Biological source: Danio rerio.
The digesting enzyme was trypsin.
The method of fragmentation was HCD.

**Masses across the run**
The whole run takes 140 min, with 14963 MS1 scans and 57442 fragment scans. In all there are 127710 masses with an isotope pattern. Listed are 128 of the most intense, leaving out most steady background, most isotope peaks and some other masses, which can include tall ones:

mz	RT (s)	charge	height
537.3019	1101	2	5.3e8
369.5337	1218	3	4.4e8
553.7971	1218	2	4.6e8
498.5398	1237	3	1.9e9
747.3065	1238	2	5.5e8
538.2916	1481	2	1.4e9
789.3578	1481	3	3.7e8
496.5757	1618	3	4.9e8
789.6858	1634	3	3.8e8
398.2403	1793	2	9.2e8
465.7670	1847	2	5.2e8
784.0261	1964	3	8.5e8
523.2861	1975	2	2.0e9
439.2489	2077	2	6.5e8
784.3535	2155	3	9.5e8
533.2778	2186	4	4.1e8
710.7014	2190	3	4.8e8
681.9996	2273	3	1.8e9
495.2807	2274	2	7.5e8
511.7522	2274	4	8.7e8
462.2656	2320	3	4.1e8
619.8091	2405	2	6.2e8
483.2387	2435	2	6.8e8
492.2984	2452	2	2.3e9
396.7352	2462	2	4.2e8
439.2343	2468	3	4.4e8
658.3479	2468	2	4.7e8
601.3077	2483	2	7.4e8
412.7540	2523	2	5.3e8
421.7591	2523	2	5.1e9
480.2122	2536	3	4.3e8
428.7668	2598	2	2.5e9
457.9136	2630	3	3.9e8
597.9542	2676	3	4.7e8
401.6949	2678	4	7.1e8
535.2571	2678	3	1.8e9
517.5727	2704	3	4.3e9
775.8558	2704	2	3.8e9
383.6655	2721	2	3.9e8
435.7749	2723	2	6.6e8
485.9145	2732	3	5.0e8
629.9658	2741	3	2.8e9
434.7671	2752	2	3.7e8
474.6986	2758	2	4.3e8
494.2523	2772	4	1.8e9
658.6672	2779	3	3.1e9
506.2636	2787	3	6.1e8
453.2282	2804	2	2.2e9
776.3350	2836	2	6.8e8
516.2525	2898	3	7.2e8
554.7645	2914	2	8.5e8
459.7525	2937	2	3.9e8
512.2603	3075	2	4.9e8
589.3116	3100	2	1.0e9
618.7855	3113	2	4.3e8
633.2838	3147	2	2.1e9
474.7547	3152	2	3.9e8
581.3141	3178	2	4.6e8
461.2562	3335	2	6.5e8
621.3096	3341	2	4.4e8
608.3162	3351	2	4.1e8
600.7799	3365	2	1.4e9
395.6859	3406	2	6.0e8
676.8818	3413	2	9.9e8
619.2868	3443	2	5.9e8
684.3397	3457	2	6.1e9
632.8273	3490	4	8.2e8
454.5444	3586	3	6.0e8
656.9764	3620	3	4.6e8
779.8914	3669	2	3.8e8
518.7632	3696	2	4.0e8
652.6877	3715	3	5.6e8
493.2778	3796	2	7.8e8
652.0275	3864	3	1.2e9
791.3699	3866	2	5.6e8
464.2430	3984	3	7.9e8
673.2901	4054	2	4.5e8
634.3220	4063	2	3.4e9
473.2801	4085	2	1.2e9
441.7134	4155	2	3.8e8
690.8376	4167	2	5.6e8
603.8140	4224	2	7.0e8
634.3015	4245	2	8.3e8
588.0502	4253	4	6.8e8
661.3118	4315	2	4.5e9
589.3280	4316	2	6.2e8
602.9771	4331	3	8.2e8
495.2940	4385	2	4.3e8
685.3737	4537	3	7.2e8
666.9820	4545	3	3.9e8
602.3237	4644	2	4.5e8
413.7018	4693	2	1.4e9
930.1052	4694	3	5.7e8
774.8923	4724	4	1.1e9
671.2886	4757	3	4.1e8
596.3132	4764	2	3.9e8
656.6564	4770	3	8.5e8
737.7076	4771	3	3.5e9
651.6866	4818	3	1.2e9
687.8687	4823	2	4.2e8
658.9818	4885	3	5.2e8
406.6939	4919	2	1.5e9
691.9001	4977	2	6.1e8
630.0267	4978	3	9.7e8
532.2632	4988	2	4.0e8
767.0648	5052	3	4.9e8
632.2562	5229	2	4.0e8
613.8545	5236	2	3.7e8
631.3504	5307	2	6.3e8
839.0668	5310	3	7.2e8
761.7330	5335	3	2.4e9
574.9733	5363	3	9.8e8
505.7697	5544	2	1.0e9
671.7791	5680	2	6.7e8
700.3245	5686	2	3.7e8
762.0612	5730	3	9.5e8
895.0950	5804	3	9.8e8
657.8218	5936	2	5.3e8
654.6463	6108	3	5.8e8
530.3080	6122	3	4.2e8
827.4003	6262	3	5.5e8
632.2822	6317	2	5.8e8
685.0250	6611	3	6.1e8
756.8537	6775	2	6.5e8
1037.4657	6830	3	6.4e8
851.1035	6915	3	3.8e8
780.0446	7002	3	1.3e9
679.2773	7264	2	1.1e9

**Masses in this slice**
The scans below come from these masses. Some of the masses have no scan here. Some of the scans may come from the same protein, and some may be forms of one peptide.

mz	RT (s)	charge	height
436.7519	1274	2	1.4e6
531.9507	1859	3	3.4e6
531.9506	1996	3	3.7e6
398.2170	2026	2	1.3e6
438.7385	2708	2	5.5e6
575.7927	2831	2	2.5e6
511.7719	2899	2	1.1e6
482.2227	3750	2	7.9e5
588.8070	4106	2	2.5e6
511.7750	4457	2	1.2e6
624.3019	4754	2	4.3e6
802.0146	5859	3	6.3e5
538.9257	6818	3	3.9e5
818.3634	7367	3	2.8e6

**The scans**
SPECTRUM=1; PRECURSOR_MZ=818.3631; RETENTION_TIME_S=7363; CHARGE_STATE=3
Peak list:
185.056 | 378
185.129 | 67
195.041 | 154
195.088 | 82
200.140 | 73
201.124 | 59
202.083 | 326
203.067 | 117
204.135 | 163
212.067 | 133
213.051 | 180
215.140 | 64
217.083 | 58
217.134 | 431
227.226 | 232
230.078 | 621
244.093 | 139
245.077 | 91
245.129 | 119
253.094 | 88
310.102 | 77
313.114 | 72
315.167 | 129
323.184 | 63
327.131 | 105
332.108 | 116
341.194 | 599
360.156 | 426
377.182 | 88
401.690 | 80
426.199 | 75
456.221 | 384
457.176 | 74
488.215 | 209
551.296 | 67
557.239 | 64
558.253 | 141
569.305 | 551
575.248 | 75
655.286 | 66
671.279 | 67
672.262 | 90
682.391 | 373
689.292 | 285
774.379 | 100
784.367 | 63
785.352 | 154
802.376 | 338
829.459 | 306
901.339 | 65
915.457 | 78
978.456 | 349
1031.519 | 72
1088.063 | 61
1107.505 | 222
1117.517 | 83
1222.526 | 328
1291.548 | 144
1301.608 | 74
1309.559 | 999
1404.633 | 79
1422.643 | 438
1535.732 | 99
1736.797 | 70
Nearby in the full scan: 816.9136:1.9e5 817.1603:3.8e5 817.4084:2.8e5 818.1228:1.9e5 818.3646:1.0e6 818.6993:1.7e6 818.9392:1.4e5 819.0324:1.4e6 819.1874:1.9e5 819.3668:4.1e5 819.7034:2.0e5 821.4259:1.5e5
Assigned peaks: 204.135 [y2], 341.194 [y3], 456.221 [y4], 569.305 [y5], 682.391 [y6], 829.459 [y7], 978.456 [y8], 1107.505 [y9], 1222.526 [y10], 1309.559 [y11], 655.286 [y11²⁺], 1422.643 [y12], 1535.732 [y13], 1736.797 [y15], 230.078 [b2], 327.131 [b3], 323.184 [y3-H2O], 551.296 [y5-H2O], 1291.548 [y11-H2O], 1404.633 [y12-H2O], 212.067 [b2-H2O], 213.051 [b2-NH3], 310.102 [b3-NH3], 457.176 [b4-NH3], 901.339 [b8-NH3], 202.083 [a2], 185.056 [SD-H2O internal], 195.088 [HG internal], 201.124 [LS internal], 203.067 [SD internal], 217.083 [DE-CO internal], 217.134 [PF-CO internal], 244.093 [DQ internal], 245.077 [DE internal], 245.129 [PF internal], 253.094 [DH internal], 315.167 [SNL internal], 332.108 [SDE internal], 360.156 [PFD internal], 488.215 [PFDQ internal], 575.248 [PFDQS internal], 689.292 [PFDQSN internal]
Sequence: DNPFDQSNLLSDEC[+45.9877]FILDHGK - 90%

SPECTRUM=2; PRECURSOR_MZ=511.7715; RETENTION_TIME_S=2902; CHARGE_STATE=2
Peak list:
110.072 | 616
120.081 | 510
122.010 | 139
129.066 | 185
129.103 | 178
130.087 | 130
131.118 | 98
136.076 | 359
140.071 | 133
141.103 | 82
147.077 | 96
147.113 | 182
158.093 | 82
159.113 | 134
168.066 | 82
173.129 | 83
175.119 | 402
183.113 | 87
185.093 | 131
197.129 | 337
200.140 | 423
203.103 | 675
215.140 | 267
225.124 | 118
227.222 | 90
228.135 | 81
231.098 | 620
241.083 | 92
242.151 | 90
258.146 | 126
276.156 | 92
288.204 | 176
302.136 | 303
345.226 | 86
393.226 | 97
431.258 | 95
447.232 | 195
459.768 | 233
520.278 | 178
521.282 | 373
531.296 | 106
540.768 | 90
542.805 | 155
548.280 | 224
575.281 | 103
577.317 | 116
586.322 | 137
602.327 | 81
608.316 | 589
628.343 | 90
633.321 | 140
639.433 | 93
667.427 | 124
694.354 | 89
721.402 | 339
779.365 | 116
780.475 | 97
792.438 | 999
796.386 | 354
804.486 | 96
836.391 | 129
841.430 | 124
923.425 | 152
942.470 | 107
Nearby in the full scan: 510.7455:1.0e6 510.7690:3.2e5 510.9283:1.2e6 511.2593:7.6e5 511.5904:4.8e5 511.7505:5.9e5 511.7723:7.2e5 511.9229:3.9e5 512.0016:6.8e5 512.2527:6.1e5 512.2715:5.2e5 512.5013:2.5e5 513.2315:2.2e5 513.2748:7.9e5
Assigned peaks: 175.119 [y1], 393.226 [y3], 521.282 [y4], 608.316 [y5], 721.402 [y6], 792.438 [y7], 231.098 [b2], 302.136 [b3], 158.093 [y1-NH3], 203.103 [a2], 120.081 [imm(F)]
Sequence: TEALSQAFR - 90%

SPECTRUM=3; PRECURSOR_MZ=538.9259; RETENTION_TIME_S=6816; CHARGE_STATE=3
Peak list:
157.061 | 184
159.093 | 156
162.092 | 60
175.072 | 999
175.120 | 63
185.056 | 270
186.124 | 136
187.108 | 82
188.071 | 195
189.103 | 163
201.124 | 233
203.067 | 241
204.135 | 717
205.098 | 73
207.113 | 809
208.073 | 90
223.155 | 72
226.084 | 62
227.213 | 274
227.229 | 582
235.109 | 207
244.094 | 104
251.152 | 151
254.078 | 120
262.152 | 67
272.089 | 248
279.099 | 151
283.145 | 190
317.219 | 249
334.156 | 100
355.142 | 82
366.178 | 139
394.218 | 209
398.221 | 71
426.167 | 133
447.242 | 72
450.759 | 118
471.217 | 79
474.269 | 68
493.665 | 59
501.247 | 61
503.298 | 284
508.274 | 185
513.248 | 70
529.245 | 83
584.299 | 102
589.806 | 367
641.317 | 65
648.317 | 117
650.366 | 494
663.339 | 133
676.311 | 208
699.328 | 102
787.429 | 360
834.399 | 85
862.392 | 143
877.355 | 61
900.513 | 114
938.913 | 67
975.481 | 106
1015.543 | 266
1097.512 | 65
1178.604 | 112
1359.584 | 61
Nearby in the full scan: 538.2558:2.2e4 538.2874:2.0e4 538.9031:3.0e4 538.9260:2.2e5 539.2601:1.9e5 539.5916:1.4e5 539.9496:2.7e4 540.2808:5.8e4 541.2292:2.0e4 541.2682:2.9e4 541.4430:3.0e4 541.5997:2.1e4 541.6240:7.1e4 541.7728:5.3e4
Assigned peaks: 204.135 [y2], 317.219 [y3], 503.298 [y4], 650.366 [y5], 787.429 [y6], 394.218 [y6²⁺], 900.513 [y7], 450.759 [y7²⁺], 1015.543 [y8], 508.274 [y8²⁺], 1178.604 [y9], 589.806 [y9²⁺], 663.339 [y10²⁺], 203.067 [b2], 186.124 [y2-H2O], 187.108 [y2-NH3], 185.056 [b2-H2O], 272.089 [b3-H2O], 175.072 [a2], 207.113 [SF-CO internal], 223.155 [LH-CO internal], 235.109 [SF internal], 251.152 [LH internal], 279.099 [YD internal], 334.156 [FW internal], 366.178 [DLH internal], 398.221 [LHF internal], 426.167 [FYD internal], 447.242 [FWL internal], 471.217 [HFW internal], 513.248 [DLHF internal], 529.245 [YDLH internal], 584.299 [LHFW internal], 159.093 [imm(W)]
Sequence: DSSFYDLHFWLGK - 99%

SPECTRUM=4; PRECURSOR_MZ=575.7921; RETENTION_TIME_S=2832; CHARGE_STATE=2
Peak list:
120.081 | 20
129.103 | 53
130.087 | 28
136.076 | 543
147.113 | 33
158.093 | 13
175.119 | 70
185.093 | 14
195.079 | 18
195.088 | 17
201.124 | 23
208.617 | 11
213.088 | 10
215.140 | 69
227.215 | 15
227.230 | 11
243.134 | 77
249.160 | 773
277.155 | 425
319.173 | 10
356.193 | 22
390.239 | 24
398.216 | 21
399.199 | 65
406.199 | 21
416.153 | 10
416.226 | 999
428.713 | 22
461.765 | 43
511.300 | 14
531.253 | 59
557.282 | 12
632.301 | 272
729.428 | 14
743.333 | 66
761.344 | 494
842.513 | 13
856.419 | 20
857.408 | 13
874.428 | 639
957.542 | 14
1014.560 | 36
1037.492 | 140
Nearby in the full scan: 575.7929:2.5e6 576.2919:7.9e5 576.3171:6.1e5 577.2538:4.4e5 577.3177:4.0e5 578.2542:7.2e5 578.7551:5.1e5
Assigned peaks: 175.119 [y1], 319.173 [y3], 416.226 [y4], 531.253 [y5], 632.301 [y6], 761.344 [y7], 874.428 [y8], 1037.492 [y9], 277.155 [b2], 390.239 [b3], 158.093 [y1-NH3], 398.216 [y4-H2O], 399.199 [y4-NH3], 743.333 [y7-H2O], 856.419 [y8-H2O], 857.408 [y8-NH3], 428.713 [y8-H2O²⁺], 249.160 [a2], 185.093 [PS internal], 213.088 [DP internal], 215.140 [IE-CO internal], 243.134 [IE internal], 406.199 [YIE internal], 136.076 [imm(Y)]
Sequence: IYIETDPSGR - 99%

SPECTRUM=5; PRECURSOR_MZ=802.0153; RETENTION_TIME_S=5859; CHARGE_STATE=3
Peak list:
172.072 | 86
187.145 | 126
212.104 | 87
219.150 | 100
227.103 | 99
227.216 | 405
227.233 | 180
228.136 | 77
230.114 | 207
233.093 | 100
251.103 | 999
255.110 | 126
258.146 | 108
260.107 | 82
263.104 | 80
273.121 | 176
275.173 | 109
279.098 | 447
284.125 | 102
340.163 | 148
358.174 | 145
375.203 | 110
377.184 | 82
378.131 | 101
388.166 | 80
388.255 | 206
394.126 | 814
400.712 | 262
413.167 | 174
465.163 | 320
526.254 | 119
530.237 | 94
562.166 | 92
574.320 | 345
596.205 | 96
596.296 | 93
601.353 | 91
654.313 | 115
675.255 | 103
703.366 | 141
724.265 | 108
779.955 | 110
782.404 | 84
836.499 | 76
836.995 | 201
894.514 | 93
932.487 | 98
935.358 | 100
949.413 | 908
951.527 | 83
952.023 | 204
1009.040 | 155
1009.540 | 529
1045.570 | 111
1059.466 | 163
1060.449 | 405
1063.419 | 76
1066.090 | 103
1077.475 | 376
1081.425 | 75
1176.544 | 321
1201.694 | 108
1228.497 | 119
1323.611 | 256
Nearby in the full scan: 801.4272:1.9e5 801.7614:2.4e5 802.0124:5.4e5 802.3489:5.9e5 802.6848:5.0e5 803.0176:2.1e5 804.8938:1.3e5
Assigned peaks: 275.173 [y2], 388.255 [y3], 574.320 [y5], 703.366 [y6], 400.712 [y7²⁺], 949.413 [y8], 1077.475 [y9], 1176.544 [y10], 1323.611 [y11], 279.098 [b2], 394.126 [b3], 465.163 [b4], 596.205 [b5], 724.265 [b7], 1081.425 [b10], 1228.497 [b11], 258.146 [y2-NH3], 782.404 [y7-H2O], 1059.466 [y9-H2O], 1060.449 [y9-NH3], 530.237 [y9-H2O²⁺], 935.358 [b9-H2O], 1063.419 [b10-H2O], 251.103 [a2], 212.104 [QT-H2O internal], 227.103 [PE internal], 228.136 [VQ internal], 230.114 [QT internal], 260.107 [AMG internal], 284.125 [PEG internal], 340.163 [QTQ-H2O internal], 358.174 [QTQ internal], 375.203 [QFV internal], 377.184 [TQF internal], 388.166 [MGAQ internal], 413.167 [PEGE internal], 526.254 [PEGEL internal], 654.313 [PEGELQ internal]
Sequence: DYDAMGAQTQFVQC[+45.9877]PEGELQK - 90%

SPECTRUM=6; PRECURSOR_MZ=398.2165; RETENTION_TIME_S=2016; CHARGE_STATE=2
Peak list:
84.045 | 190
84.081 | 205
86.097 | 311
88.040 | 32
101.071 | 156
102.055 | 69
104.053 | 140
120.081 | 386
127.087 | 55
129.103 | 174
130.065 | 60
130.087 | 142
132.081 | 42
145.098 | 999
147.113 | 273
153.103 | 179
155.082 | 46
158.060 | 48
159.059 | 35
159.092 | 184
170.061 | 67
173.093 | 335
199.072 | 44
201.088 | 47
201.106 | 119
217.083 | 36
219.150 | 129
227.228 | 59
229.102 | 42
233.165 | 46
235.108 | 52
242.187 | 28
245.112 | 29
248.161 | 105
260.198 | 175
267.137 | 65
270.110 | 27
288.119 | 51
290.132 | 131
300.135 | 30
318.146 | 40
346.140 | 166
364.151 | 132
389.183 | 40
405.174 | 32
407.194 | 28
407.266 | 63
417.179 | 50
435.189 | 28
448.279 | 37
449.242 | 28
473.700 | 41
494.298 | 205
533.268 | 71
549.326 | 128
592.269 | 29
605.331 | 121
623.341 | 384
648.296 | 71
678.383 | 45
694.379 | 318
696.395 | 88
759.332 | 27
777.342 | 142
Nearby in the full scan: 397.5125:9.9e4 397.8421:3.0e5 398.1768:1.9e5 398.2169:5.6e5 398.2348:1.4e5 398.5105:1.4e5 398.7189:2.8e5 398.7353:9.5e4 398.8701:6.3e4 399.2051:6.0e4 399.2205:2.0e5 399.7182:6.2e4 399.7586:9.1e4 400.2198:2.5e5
Assigned peaks: 147.113 [y1], 260.198 [y2], 407.266 [y3], 494.298 [y4], 623.341 [y5], 694.379 [y6], 173.093 [b2], 129.103 [y1-H2O], 130.087 [y1-NH3], 242.187 [y2-H2O], 605.331 [y5-H2O], 155.082 [b2-H2O], 145.098 [a2], 199.072 [ES-H2O internal], 201.088 [AE internal], 217.083 [ES internal], 235.108 [SF internal], 270.110 [AES-H2O internal], 288.119 [AES internal], 346.140 [ESF-H2O internal], 364.151 [ESF internal], 435.189 [AESF internal], 84.045 [imm(E-H2O)], 84.081 [imm(K-NH3)], 86.097 [imm(L/I)], 102.055 [imm(E)], 120.081 [imm(F)]
Sequence: TAESFIK - 98%

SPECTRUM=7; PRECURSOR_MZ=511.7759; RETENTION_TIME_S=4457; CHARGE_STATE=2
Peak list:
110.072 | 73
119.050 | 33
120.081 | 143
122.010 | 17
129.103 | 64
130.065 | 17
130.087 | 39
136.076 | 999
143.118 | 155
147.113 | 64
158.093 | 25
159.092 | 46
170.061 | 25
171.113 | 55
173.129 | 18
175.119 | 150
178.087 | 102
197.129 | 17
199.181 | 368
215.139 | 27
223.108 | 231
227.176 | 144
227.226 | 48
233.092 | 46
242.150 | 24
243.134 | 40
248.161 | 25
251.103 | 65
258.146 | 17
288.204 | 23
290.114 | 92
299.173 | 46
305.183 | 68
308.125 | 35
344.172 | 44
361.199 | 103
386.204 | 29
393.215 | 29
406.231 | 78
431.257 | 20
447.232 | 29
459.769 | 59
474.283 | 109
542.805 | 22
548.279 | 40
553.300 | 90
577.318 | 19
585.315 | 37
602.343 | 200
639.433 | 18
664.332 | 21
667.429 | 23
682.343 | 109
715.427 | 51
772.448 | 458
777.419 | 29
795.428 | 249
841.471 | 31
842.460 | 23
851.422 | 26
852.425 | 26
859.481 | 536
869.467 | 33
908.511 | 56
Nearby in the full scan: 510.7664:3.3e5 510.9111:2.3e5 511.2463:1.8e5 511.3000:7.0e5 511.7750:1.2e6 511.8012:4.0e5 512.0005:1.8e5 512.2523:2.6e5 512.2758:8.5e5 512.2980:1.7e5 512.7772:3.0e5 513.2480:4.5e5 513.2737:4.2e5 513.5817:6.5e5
Assigned peaks: 175.119 [y1], 361.199 [y2], 474.283 [y3], 602.343 [y4], 715.427 [y5], 772.448 [y6], 859.481 [y7], 251.103 [b2], 308.125 [b3], 158.093 [y1-NH3], 344.172 [y2-NH3], 585.315 [y4-NH3], 841.471 [y7-H2O], 842.460 [y7-NH3], 233.092 [b2-H2O], 290.114 [b3-H2O], 223.108 [a2], 143.118 [GL-CO internal], 171.113 [GL internal], 242.150 [LQ internal], 258.146 [SGL internal], 299.173 [GLQ internal], 386.204 [SGLQ internal], 136.076 [imm(Y)], 159.092 [imm(W)]
Sequence: YSGLQIWR - 99%
Likely interfering peptide: LLLEFTGTK [z=2] - 147.113 [y1], 227.176 [b2], 248.161 [y2], 305.183 [y3], 406.231 [y4], 553.300 [y5], 682.343 [y6], 795.428 [y7], 908.511 [y8]

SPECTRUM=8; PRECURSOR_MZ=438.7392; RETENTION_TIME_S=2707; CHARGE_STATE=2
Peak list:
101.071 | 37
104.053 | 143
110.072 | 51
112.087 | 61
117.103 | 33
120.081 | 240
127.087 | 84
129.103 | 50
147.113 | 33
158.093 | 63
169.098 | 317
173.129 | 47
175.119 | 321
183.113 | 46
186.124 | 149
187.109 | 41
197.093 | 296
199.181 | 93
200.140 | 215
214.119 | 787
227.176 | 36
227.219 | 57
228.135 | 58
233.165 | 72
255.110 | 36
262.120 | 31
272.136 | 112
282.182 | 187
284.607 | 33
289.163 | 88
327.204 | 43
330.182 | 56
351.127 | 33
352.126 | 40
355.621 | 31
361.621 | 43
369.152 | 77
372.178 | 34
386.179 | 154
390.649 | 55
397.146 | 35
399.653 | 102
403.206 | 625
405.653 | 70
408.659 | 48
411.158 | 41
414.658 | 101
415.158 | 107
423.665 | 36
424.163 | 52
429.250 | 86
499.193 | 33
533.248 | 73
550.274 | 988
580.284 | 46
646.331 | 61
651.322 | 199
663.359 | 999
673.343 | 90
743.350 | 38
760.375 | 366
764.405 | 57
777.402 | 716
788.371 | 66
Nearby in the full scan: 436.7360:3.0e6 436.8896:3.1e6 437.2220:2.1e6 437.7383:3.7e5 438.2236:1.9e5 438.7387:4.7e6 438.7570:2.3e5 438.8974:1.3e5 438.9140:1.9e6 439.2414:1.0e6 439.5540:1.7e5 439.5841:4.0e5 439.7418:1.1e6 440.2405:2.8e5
Assigned peaks: 175.119 [y1], 289.163 [y2], 403.206 [y3], 550.274 [y4], 663.359 [y5], 777.402 [y6], 214.119 [b2], 327.204 [b3], 158.093 [y1-NH3], 272.136 [y2-NH3], 386.179 [y3-NH3], 533.248 [y4-NH3], 646.331 [y5-NH3], 760.375 [y6-NH3], 197.093 [b2-NH3], 186.124 [a2], 200.140 [NL-CO internal], 228.135 [NL internal], 262.120 [FN internal], 112.087 [imm(R-NH3)], 120.081 [imm(F)]
Sequence: VNLFNNR - 95%

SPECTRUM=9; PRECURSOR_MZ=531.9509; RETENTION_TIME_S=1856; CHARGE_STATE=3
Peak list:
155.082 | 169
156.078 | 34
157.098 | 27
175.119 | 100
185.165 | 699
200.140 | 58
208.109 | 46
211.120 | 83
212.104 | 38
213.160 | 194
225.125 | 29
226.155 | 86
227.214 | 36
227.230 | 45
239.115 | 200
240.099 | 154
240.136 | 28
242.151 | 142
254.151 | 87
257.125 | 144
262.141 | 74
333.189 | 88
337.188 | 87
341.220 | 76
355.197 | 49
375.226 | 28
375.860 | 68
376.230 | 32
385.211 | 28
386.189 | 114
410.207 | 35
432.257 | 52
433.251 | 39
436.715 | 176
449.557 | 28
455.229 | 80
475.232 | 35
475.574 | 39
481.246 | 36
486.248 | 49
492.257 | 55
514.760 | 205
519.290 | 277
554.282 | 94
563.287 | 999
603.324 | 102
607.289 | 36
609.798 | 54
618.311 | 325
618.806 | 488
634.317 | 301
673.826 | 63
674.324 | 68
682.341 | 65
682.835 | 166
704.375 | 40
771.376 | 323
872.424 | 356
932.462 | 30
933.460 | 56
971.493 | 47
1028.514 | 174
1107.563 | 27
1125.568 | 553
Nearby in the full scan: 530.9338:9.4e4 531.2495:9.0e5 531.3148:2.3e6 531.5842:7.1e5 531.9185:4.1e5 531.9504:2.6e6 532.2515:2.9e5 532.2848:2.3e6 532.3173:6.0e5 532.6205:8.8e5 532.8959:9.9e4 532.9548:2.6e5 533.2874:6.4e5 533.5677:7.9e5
Assigned peaks: 175.119 [y1], 333.189 [y3], 432.257 [y4], 519.290 [y5], 634.317 [y6], 771.376 [y7], 386.189 [y7²⁺], 872.424 [y8], 436.715 [y8²⁺], 971.493 [y9], 486.248 [y9²⁺], 1028.514 [y10], 514.760 [y10²⁺], 1125.568 [y11], 563.287 [y11²⁺], 213.160 [b2], 341.220 [b3], 1107.563 [y11-H2O], 554.282 [y11-H2O²⁺], 618.311 [y12-H2O²⁺], 618.806 [y12-NH3²⁺], 682.341 [y13-H2O²⁺], 682.835 [y13-NH3²⁺], 185.165 [a2], 155.082 [PG internal], 157.098 [GV internal], 211.120 [TH-CO internal], 239.115 [TH internal], 242.151 [LQ internal], 254.151 [PGV internal], 257.125 [QQ internal], 355.197 [PGVT internal], 492.257 [PGVTH internal], 607.289 [PGVTHN(deam) internal]
Sequence: VLQQPGVTHN(deam)SVGTR - 99%

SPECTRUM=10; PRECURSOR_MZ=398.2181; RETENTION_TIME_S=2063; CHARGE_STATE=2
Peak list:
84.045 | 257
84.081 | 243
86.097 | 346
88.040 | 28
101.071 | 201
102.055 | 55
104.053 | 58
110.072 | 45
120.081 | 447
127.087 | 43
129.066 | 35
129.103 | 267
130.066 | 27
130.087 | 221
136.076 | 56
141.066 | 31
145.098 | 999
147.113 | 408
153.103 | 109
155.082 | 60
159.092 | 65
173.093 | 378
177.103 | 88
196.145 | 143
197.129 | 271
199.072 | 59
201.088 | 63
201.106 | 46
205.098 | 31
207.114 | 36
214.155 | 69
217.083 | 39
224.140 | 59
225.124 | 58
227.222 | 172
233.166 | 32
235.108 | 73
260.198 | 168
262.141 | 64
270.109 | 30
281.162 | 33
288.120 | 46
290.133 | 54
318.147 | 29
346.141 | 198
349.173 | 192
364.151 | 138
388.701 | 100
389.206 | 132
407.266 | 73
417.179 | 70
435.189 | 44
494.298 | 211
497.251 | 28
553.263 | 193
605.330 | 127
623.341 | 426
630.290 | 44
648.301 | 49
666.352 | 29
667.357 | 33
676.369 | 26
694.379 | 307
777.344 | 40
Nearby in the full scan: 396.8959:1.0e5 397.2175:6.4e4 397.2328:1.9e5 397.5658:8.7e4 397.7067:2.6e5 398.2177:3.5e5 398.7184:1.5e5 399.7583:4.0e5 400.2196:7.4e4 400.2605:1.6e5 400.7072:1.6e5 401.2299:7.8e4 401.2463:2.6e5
The same precursor as scan 6. Shared peaks include scan 6's b2, y1, y2, y3, y4, y5 and y6.
Assigned peaks: 147.113 [y1], 260.198 [y2], 407.266 [y3], 494.298 [y4], 623.341 [y5], 694.379 [y6], 173.093 [b2], 129.103 [y1-H2O], 130.087 [y1-NH3], 605.330 [y5-H2O], 676.369 [y6-H2O], 155.082 [b2-H2O], 145.098 [a2], 199.072 [ES-H2O internal], 201.088 [AE internal], 207.114 [SF-CO internal], 217.083 [ES internal], 235.108 [SF internal], 270.109 [AES-H2O internal], 288.120 [AES internal], 346.141 [ESF-H2O internal], 364.151 [ESF internal], 435.189 [AESF internal], 84.045 [imm(E-H2O)], 84.081 [imm(K-NH3)], 86.097 [imm(L/I)], 102.055 [imm(E)], 120.081 [imm(F)]
Sequence: TAESFIK - 98%

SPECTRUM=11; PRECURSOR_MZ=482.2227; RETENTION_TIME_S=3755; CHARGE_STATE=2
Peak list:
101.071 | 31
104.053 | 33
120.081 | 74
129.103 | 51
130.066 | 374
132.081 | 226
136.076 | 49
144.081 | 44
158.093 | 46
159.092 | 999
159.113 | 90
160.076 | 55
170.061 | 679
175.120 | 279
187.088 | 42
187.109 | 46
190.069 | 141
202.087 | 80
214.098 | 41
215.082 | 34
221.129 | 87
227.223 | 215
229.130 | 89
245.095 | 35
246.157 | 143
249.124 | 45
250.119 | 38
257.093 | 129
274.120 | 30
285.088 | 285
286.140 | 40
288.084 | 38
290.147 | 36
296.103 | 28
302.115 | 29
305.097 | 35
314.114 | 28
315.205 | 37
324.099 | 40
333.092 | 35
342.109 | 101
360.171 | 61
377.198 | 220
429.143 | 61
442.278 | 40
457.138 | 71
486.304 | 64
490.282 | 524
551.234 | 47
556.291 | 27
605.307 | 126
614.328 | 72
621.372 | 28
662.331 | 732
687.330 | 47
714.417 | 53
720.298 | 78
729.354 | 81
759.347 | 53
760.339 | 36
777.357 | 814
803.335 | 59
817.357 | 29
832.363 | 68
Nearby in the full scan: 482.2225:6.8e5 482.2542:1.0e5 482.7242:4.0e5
Assigned peaks: 175.120 [y1], 246.157 [y2], 377.198 [y3], 490.282 [y4], 605.307 [y5], 662.331 [y6], 777.357 [y7], 302.115 [b2], 158.093 [y1-NH3], 229.130 [y2-NH3], 360.171 [y3-NH3], 759.347 [y7-H2O], 760.339 [y7-NH3], 274.120 [a2], 286.140 [GDL internal], 288.084 [DGD internal], 104.053 [imm(M)], 159.092 [imm(W)]
Sequence: WDGDLMAR - 99%

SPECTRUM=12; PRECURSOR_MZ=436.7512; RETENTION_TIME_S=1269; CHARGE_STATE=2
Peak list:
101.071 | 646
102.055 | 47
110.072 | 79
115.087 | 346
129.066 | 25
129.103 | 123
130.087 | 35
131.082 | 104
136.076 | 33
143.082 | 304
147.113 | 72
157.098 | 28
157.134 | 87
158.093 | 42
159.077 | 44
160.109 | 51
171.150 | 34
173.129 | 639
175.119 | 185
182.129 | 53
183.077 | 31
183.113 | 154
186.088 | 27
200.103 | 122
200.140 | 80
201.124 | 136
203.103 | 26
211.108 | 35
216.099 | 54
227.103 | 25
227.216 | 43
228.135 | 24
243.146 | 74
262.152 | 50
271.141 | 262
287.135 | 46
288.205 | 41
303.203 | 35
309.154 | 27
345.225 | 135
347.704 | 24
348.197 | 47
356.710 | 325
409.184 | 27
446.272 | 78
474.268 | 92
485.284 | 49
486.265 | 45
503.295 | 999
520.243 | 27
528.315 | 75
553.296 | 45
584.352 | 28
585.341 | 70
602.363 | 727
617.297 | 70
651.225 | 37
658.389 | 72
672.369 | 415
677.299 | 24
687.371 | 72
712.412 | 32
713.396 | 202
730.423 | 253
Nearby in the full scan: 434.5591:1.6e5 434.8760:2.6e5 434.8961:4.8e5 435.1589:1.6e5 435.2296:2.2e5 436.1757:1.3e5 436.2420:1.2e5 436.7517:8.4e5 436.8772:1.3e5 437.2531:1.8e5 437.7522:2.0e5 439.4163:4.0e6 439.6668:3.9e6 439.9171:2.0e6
Assigned peaks: 175.119 [y1], 288.205 [y2], 345.225 [y3], 446.272 [y4], 503.295 [y5], 602.363 [y6], 730.423 [y7], 143.082 [b2], 271.141 [b3], 158.093 [y1-NH3], 485.284 [y5-H2O], 486.265 [y5-NH3], 584.352 [y6-H2O], 585.341 [y6-NH3], 712.412 [y7-H2O], 713.396 [y7-NH3], 356.710 [y7-H2O²⁺], 115.087 [a2], 243.146 [a3], 129.103 [VG-CO internal], 131.082 [GT-CO internal], 157.098 [VG internal], 159.077 [GT internal], 200.103 [AQ internal], 200.140 [QV-CO internal], 216.099 [GTG internal], 228.135 [QV internal], 101.071 [imm(Q)]
Sequence: AAQVGTGIR - 99%

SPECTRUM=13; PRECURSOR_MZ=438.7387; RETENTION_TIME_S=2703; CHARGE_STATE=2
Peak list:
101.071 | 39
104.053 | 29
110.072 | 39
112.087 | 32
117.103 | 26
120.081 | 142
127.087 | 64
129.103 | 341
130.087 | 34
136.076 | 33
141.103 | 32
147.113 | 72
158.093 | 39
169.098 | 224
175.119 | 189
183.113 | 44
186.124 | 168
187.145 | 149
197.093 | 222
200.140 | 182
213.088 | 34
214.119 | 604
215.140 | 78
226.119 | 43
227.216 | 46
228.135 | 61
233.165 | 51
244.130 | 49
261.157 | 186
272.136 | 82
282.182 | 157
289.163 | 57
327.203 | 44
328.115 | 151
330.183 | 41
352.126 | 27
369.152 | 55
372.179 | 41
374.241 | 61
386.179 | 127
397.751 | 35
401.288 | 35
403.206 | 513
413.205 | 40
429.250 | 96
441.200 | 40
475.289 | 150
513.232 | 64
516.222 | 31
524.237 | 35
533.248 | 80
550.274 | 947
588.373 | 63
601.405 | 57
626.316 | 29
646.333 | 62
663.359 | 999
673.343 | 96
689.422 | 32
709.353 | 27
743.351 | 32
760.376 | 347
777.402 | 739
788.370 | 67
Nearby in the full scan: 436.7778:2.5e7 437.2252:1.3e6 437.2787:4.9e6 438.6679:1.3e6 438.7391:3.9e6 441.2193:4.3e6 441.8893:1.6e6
Same precursor as scan 8 and at about the same time. Shared peaks include scan 8's b2, b3, y1, y2, y3, y4, y5 and y6.
Assigned peaks: 175.119 [y1], 289.163 [y2], 403.206 [y3], 550.274 [y4], 663.359 [y5], 777.402 [y6], 214.119 [b2], 327.203 [b3], 158.093 [y1-NH3], 272.136 [y2-NH3], 386.179 [y3-NH3], 533.248 [y4-NH3], 646.333 [y5-NH3], 760.376 [y6-NH3], 197.093 [b2-NH3], 186.124 [a2], 200.140 [NL-CO internal], 228.135 [NL internal], 112.087 [imm(R-NH3)], 120.081 [imm(F)]
Sequence: VNLFNNR - 95%

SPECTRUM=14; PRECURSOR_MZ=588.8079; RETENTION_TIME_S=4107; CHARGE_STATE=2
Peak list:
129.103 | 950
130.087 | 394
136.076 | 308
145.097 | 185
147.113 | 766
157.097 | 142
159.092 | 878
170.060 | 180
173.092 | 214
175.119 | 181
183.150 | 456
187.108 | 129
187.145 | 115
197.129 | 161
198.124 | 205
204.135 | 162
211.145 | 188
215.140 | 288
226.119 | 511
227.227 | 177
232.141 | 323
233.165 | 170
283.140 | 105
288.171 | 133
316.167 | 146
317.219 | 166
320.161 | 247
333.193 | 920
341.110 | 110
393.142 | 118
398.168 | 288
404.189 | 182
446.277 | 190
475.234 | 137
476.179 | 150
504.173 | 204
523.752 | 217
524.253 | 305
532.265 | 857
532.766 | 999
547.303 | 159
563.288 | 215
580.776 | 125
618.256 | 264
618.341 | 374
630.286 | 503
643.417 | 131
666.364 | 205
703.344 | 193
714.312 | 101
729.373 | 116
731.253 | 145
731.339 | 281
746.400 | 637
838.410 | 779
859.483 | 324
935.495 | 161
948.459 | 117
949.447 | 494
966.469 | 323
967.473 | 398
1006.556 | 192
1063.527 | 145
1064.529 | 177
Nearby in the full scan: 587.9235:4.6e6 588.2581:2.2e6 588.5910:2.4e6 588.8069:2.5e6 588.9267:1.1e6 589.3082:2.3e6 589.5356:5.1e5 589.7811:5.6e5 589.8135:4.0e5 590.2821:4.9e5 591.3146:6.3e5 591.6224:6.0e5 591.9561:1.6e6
Assigned peaks: 147.113 [y1], 333.193 [y2], 446.277 [y3], 666.364 [y5], 838.410 [y7], 966.469 [y8], 1063.527 [y9], 532.265 [y9²⁺], 211.145 [b2], 731.339 [b7], 129.103 [y1-H2O], 130.087 [y1-NH3], 316.167 [y2-NH3], 948.459 [y8-H2O], 949.447 [y8-NH3], 523.752 [y9-NH3²⁺], 714.312 [b7-NH3], 183.150 [a2], 703.344 [a7], 198.124 [PQ-CO internal], 226.119 [PQ internal], 283.140 [PQG internal], 393.142 [GDGY internal], 398.168 [PQGD internal], 618.256 [PQGDGY internal], 136.076 [imm(Y)], 159.092 [imm(W)], 532.766 [y9²⁺ iso1], 1064.529 [y9 iso1]
Sequence: LPQGDGYIWK - 99%

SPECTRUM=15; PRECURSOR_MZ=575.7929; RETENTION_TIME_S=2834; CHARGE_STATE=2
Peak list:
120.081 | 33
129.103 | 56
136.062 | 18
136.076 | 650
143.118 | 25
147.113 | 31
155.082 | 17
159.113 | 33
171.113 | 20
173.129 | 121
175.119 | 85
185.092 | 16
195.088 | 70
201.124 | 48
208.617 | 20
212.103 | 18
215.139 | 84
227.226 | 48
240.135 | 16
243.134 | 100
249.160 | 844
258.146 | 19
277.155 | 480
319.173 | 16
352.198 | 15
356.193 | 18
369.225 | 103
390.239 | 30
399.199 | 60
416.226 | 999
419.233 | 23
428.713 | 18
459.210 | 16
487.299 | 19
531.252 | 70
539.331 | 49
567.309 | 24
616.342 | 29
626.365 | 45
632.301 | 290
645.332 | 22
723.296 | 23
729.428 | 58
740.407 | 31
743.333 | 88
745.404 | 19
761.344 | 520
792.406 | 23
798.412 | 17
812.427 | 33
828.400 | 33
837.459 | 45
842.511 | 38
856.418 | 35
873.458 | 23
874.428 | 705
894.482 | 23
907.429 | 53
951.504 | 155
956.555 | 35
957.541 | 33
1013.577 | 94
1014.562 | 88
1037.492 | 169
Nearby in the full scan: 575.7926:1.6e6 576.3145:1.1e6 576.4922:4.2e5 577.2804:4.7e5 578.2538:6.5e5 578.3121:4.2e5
The same precursor as scan 4 and at about the same time. Recurring here: that scan's y1, y3, y4, y5, y6, y7, y8 and y9.
Assigned peaks: 175.119 [y1], 319.173 [y3], 416.226 [y4], 531.252 [y5], 632.301 [y6], 761.344 [y7], 874.428 [y8], 1037.492 [y9], 277.155 [b2], 390.239 [b3], 399.199 [y4-NH3], 743.333 [y7-H2O], 856.418 [y8-H2O], 428.713 [y8-H2O²⁺], 249.160 [a2], 185.092 [PS internal], 215.139 [IE-CO internal], 243.134 [IE internal], 459.210 [IETD internal], 136.076 [imm(Y)]
Sequence: IYIETDPSGR - 99%

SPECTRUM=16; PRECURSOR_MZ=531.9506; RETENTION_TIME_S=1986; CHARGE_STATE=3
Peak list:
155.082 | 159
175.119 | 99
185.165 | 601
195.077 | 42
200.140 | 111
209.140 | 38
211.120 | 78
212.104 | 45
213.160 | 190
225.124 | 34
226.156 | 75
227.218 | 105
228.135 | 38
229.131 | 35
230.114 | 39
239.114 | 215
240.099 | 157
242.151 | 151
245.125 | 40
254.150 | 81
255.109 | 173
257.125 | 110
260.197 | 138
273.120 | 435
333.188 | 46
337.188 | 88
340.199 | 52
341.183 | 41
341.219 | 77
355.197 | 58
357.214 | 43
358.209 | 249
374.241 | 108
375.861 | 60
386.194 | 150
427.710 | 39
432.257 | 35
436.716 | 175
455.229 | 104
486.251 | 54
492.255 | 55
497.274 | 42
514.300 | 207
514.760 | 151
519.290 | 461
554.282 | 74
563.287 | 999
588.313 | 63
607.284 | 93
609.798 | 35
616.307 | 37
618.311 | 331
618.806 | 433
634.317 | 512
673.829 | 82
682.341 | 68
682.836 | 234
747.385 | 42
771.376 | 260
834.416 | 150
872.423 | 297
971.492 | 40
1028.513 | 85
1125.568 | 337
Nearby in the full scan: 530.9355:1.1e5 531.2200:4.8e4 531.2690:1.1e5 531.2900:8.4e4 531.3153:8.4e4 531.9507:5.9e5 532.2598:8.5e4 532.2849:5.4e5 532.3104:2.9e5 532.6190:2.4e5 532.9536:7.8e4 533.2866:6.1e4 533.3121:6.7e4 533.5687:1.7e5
The same precursor as scan 9, but 2 min later. Recurring here: that scan's y8, y8²⁺, y9, y9²⁺, y10, y10²⁺, y11 and y11²⁺.
Assigned peaks: 175.119 [y1], 333.188 [y3], 432.257 [y4], 519.290 [y5], 634.317 [y6], 771.376 [y7], 386.194 [y7²⁺], 872.423 [y8], 436.716 [y8²⁺], 971.492 [y9], 486.251 [y9²⁺], 1028.513 [y10], 514.760 [y10²⁺], 1125.568 [y11], 563.287 [y11²⁺], 213.160 [b2], 341.219 [b3], 616.307 [y6-H2O], 427.710 [y8-H2O²⁺], 554.282 [y11-H2O²⁺], 618.311 [y12-H2O²⁺], 618.806 [y12-NH3²⁺], 682.341 [y13-H2O²⁺], 682.836 [y13-NH3²⁺], 185.165 [a2], 155.082 [PG internal], 211.120 [TH-CO internal], 229.131 [QQ-CO internal], 239.114 [TH internal], 242.151 [LQ internal], 254.150 [PGV internal], 257.125 [QQ internal], 355.197 [PGVT internal], 492.255 [PGVTH internal], 607.284 [PGVTHN(deam) internal]
Sequence: VLQQPGVTHN(deam)SVGTR - 99%

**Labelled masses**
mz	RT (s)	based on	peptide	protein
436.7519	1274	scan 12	AAQVGTGIR	scin
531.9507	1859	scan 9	VLQQPGVTHN(deam)SVGTR	pycr1b
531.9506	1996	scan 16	VLQQPGVTHN(deam)SVGTR	pycr1b
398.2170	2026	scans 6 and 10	TAESFIK	scin
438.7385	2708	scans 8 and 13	VNLFNNR	pycr1b
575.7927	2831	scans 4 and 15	IYIETDPSGR	scin
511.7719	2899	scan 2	TEALSQAFR	ruvbl2
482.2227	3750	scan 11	WDGDLMAR	scin
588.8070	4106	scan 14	LPQGDGYIWK	scin
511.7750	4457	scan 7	YSGLQIWR	scin
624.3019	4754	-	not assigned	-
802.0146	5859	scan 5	DYDAMGAQTQFVQC[+45.9877]PEGELQK	ruvbl2
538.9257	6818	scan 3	DSSFYDLHFWLGK	scin
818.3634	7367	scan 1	DNPFDQSNLLSDEC[+45.9877]FILDHGK	scin

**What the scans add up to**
- Scans 1, 3, 4, 6, 7, 10, 11, 12, 14 and 15: 8 peptides of Macrophage-capping protein (scin, Q1LYK7). These scans cover residues 14-21, 54-66, 188-196, 267-287, 310-316, 548-557, 679-688 and 718-725 of its 733 residues.
- Scans 2 and 5: 2 peptides of RuvB-like 2 (ruvbl2, P83571). These scans cover residues 116-124 and 214-234 of its 463 residues.
- Scans 8, 9, 13 and 16: 2 peptides of Pyrroline-5-carboxylate reductase (pycr1b, F1RDD0). These scans cover residues 290-304 and 307-313 of its 317 residues.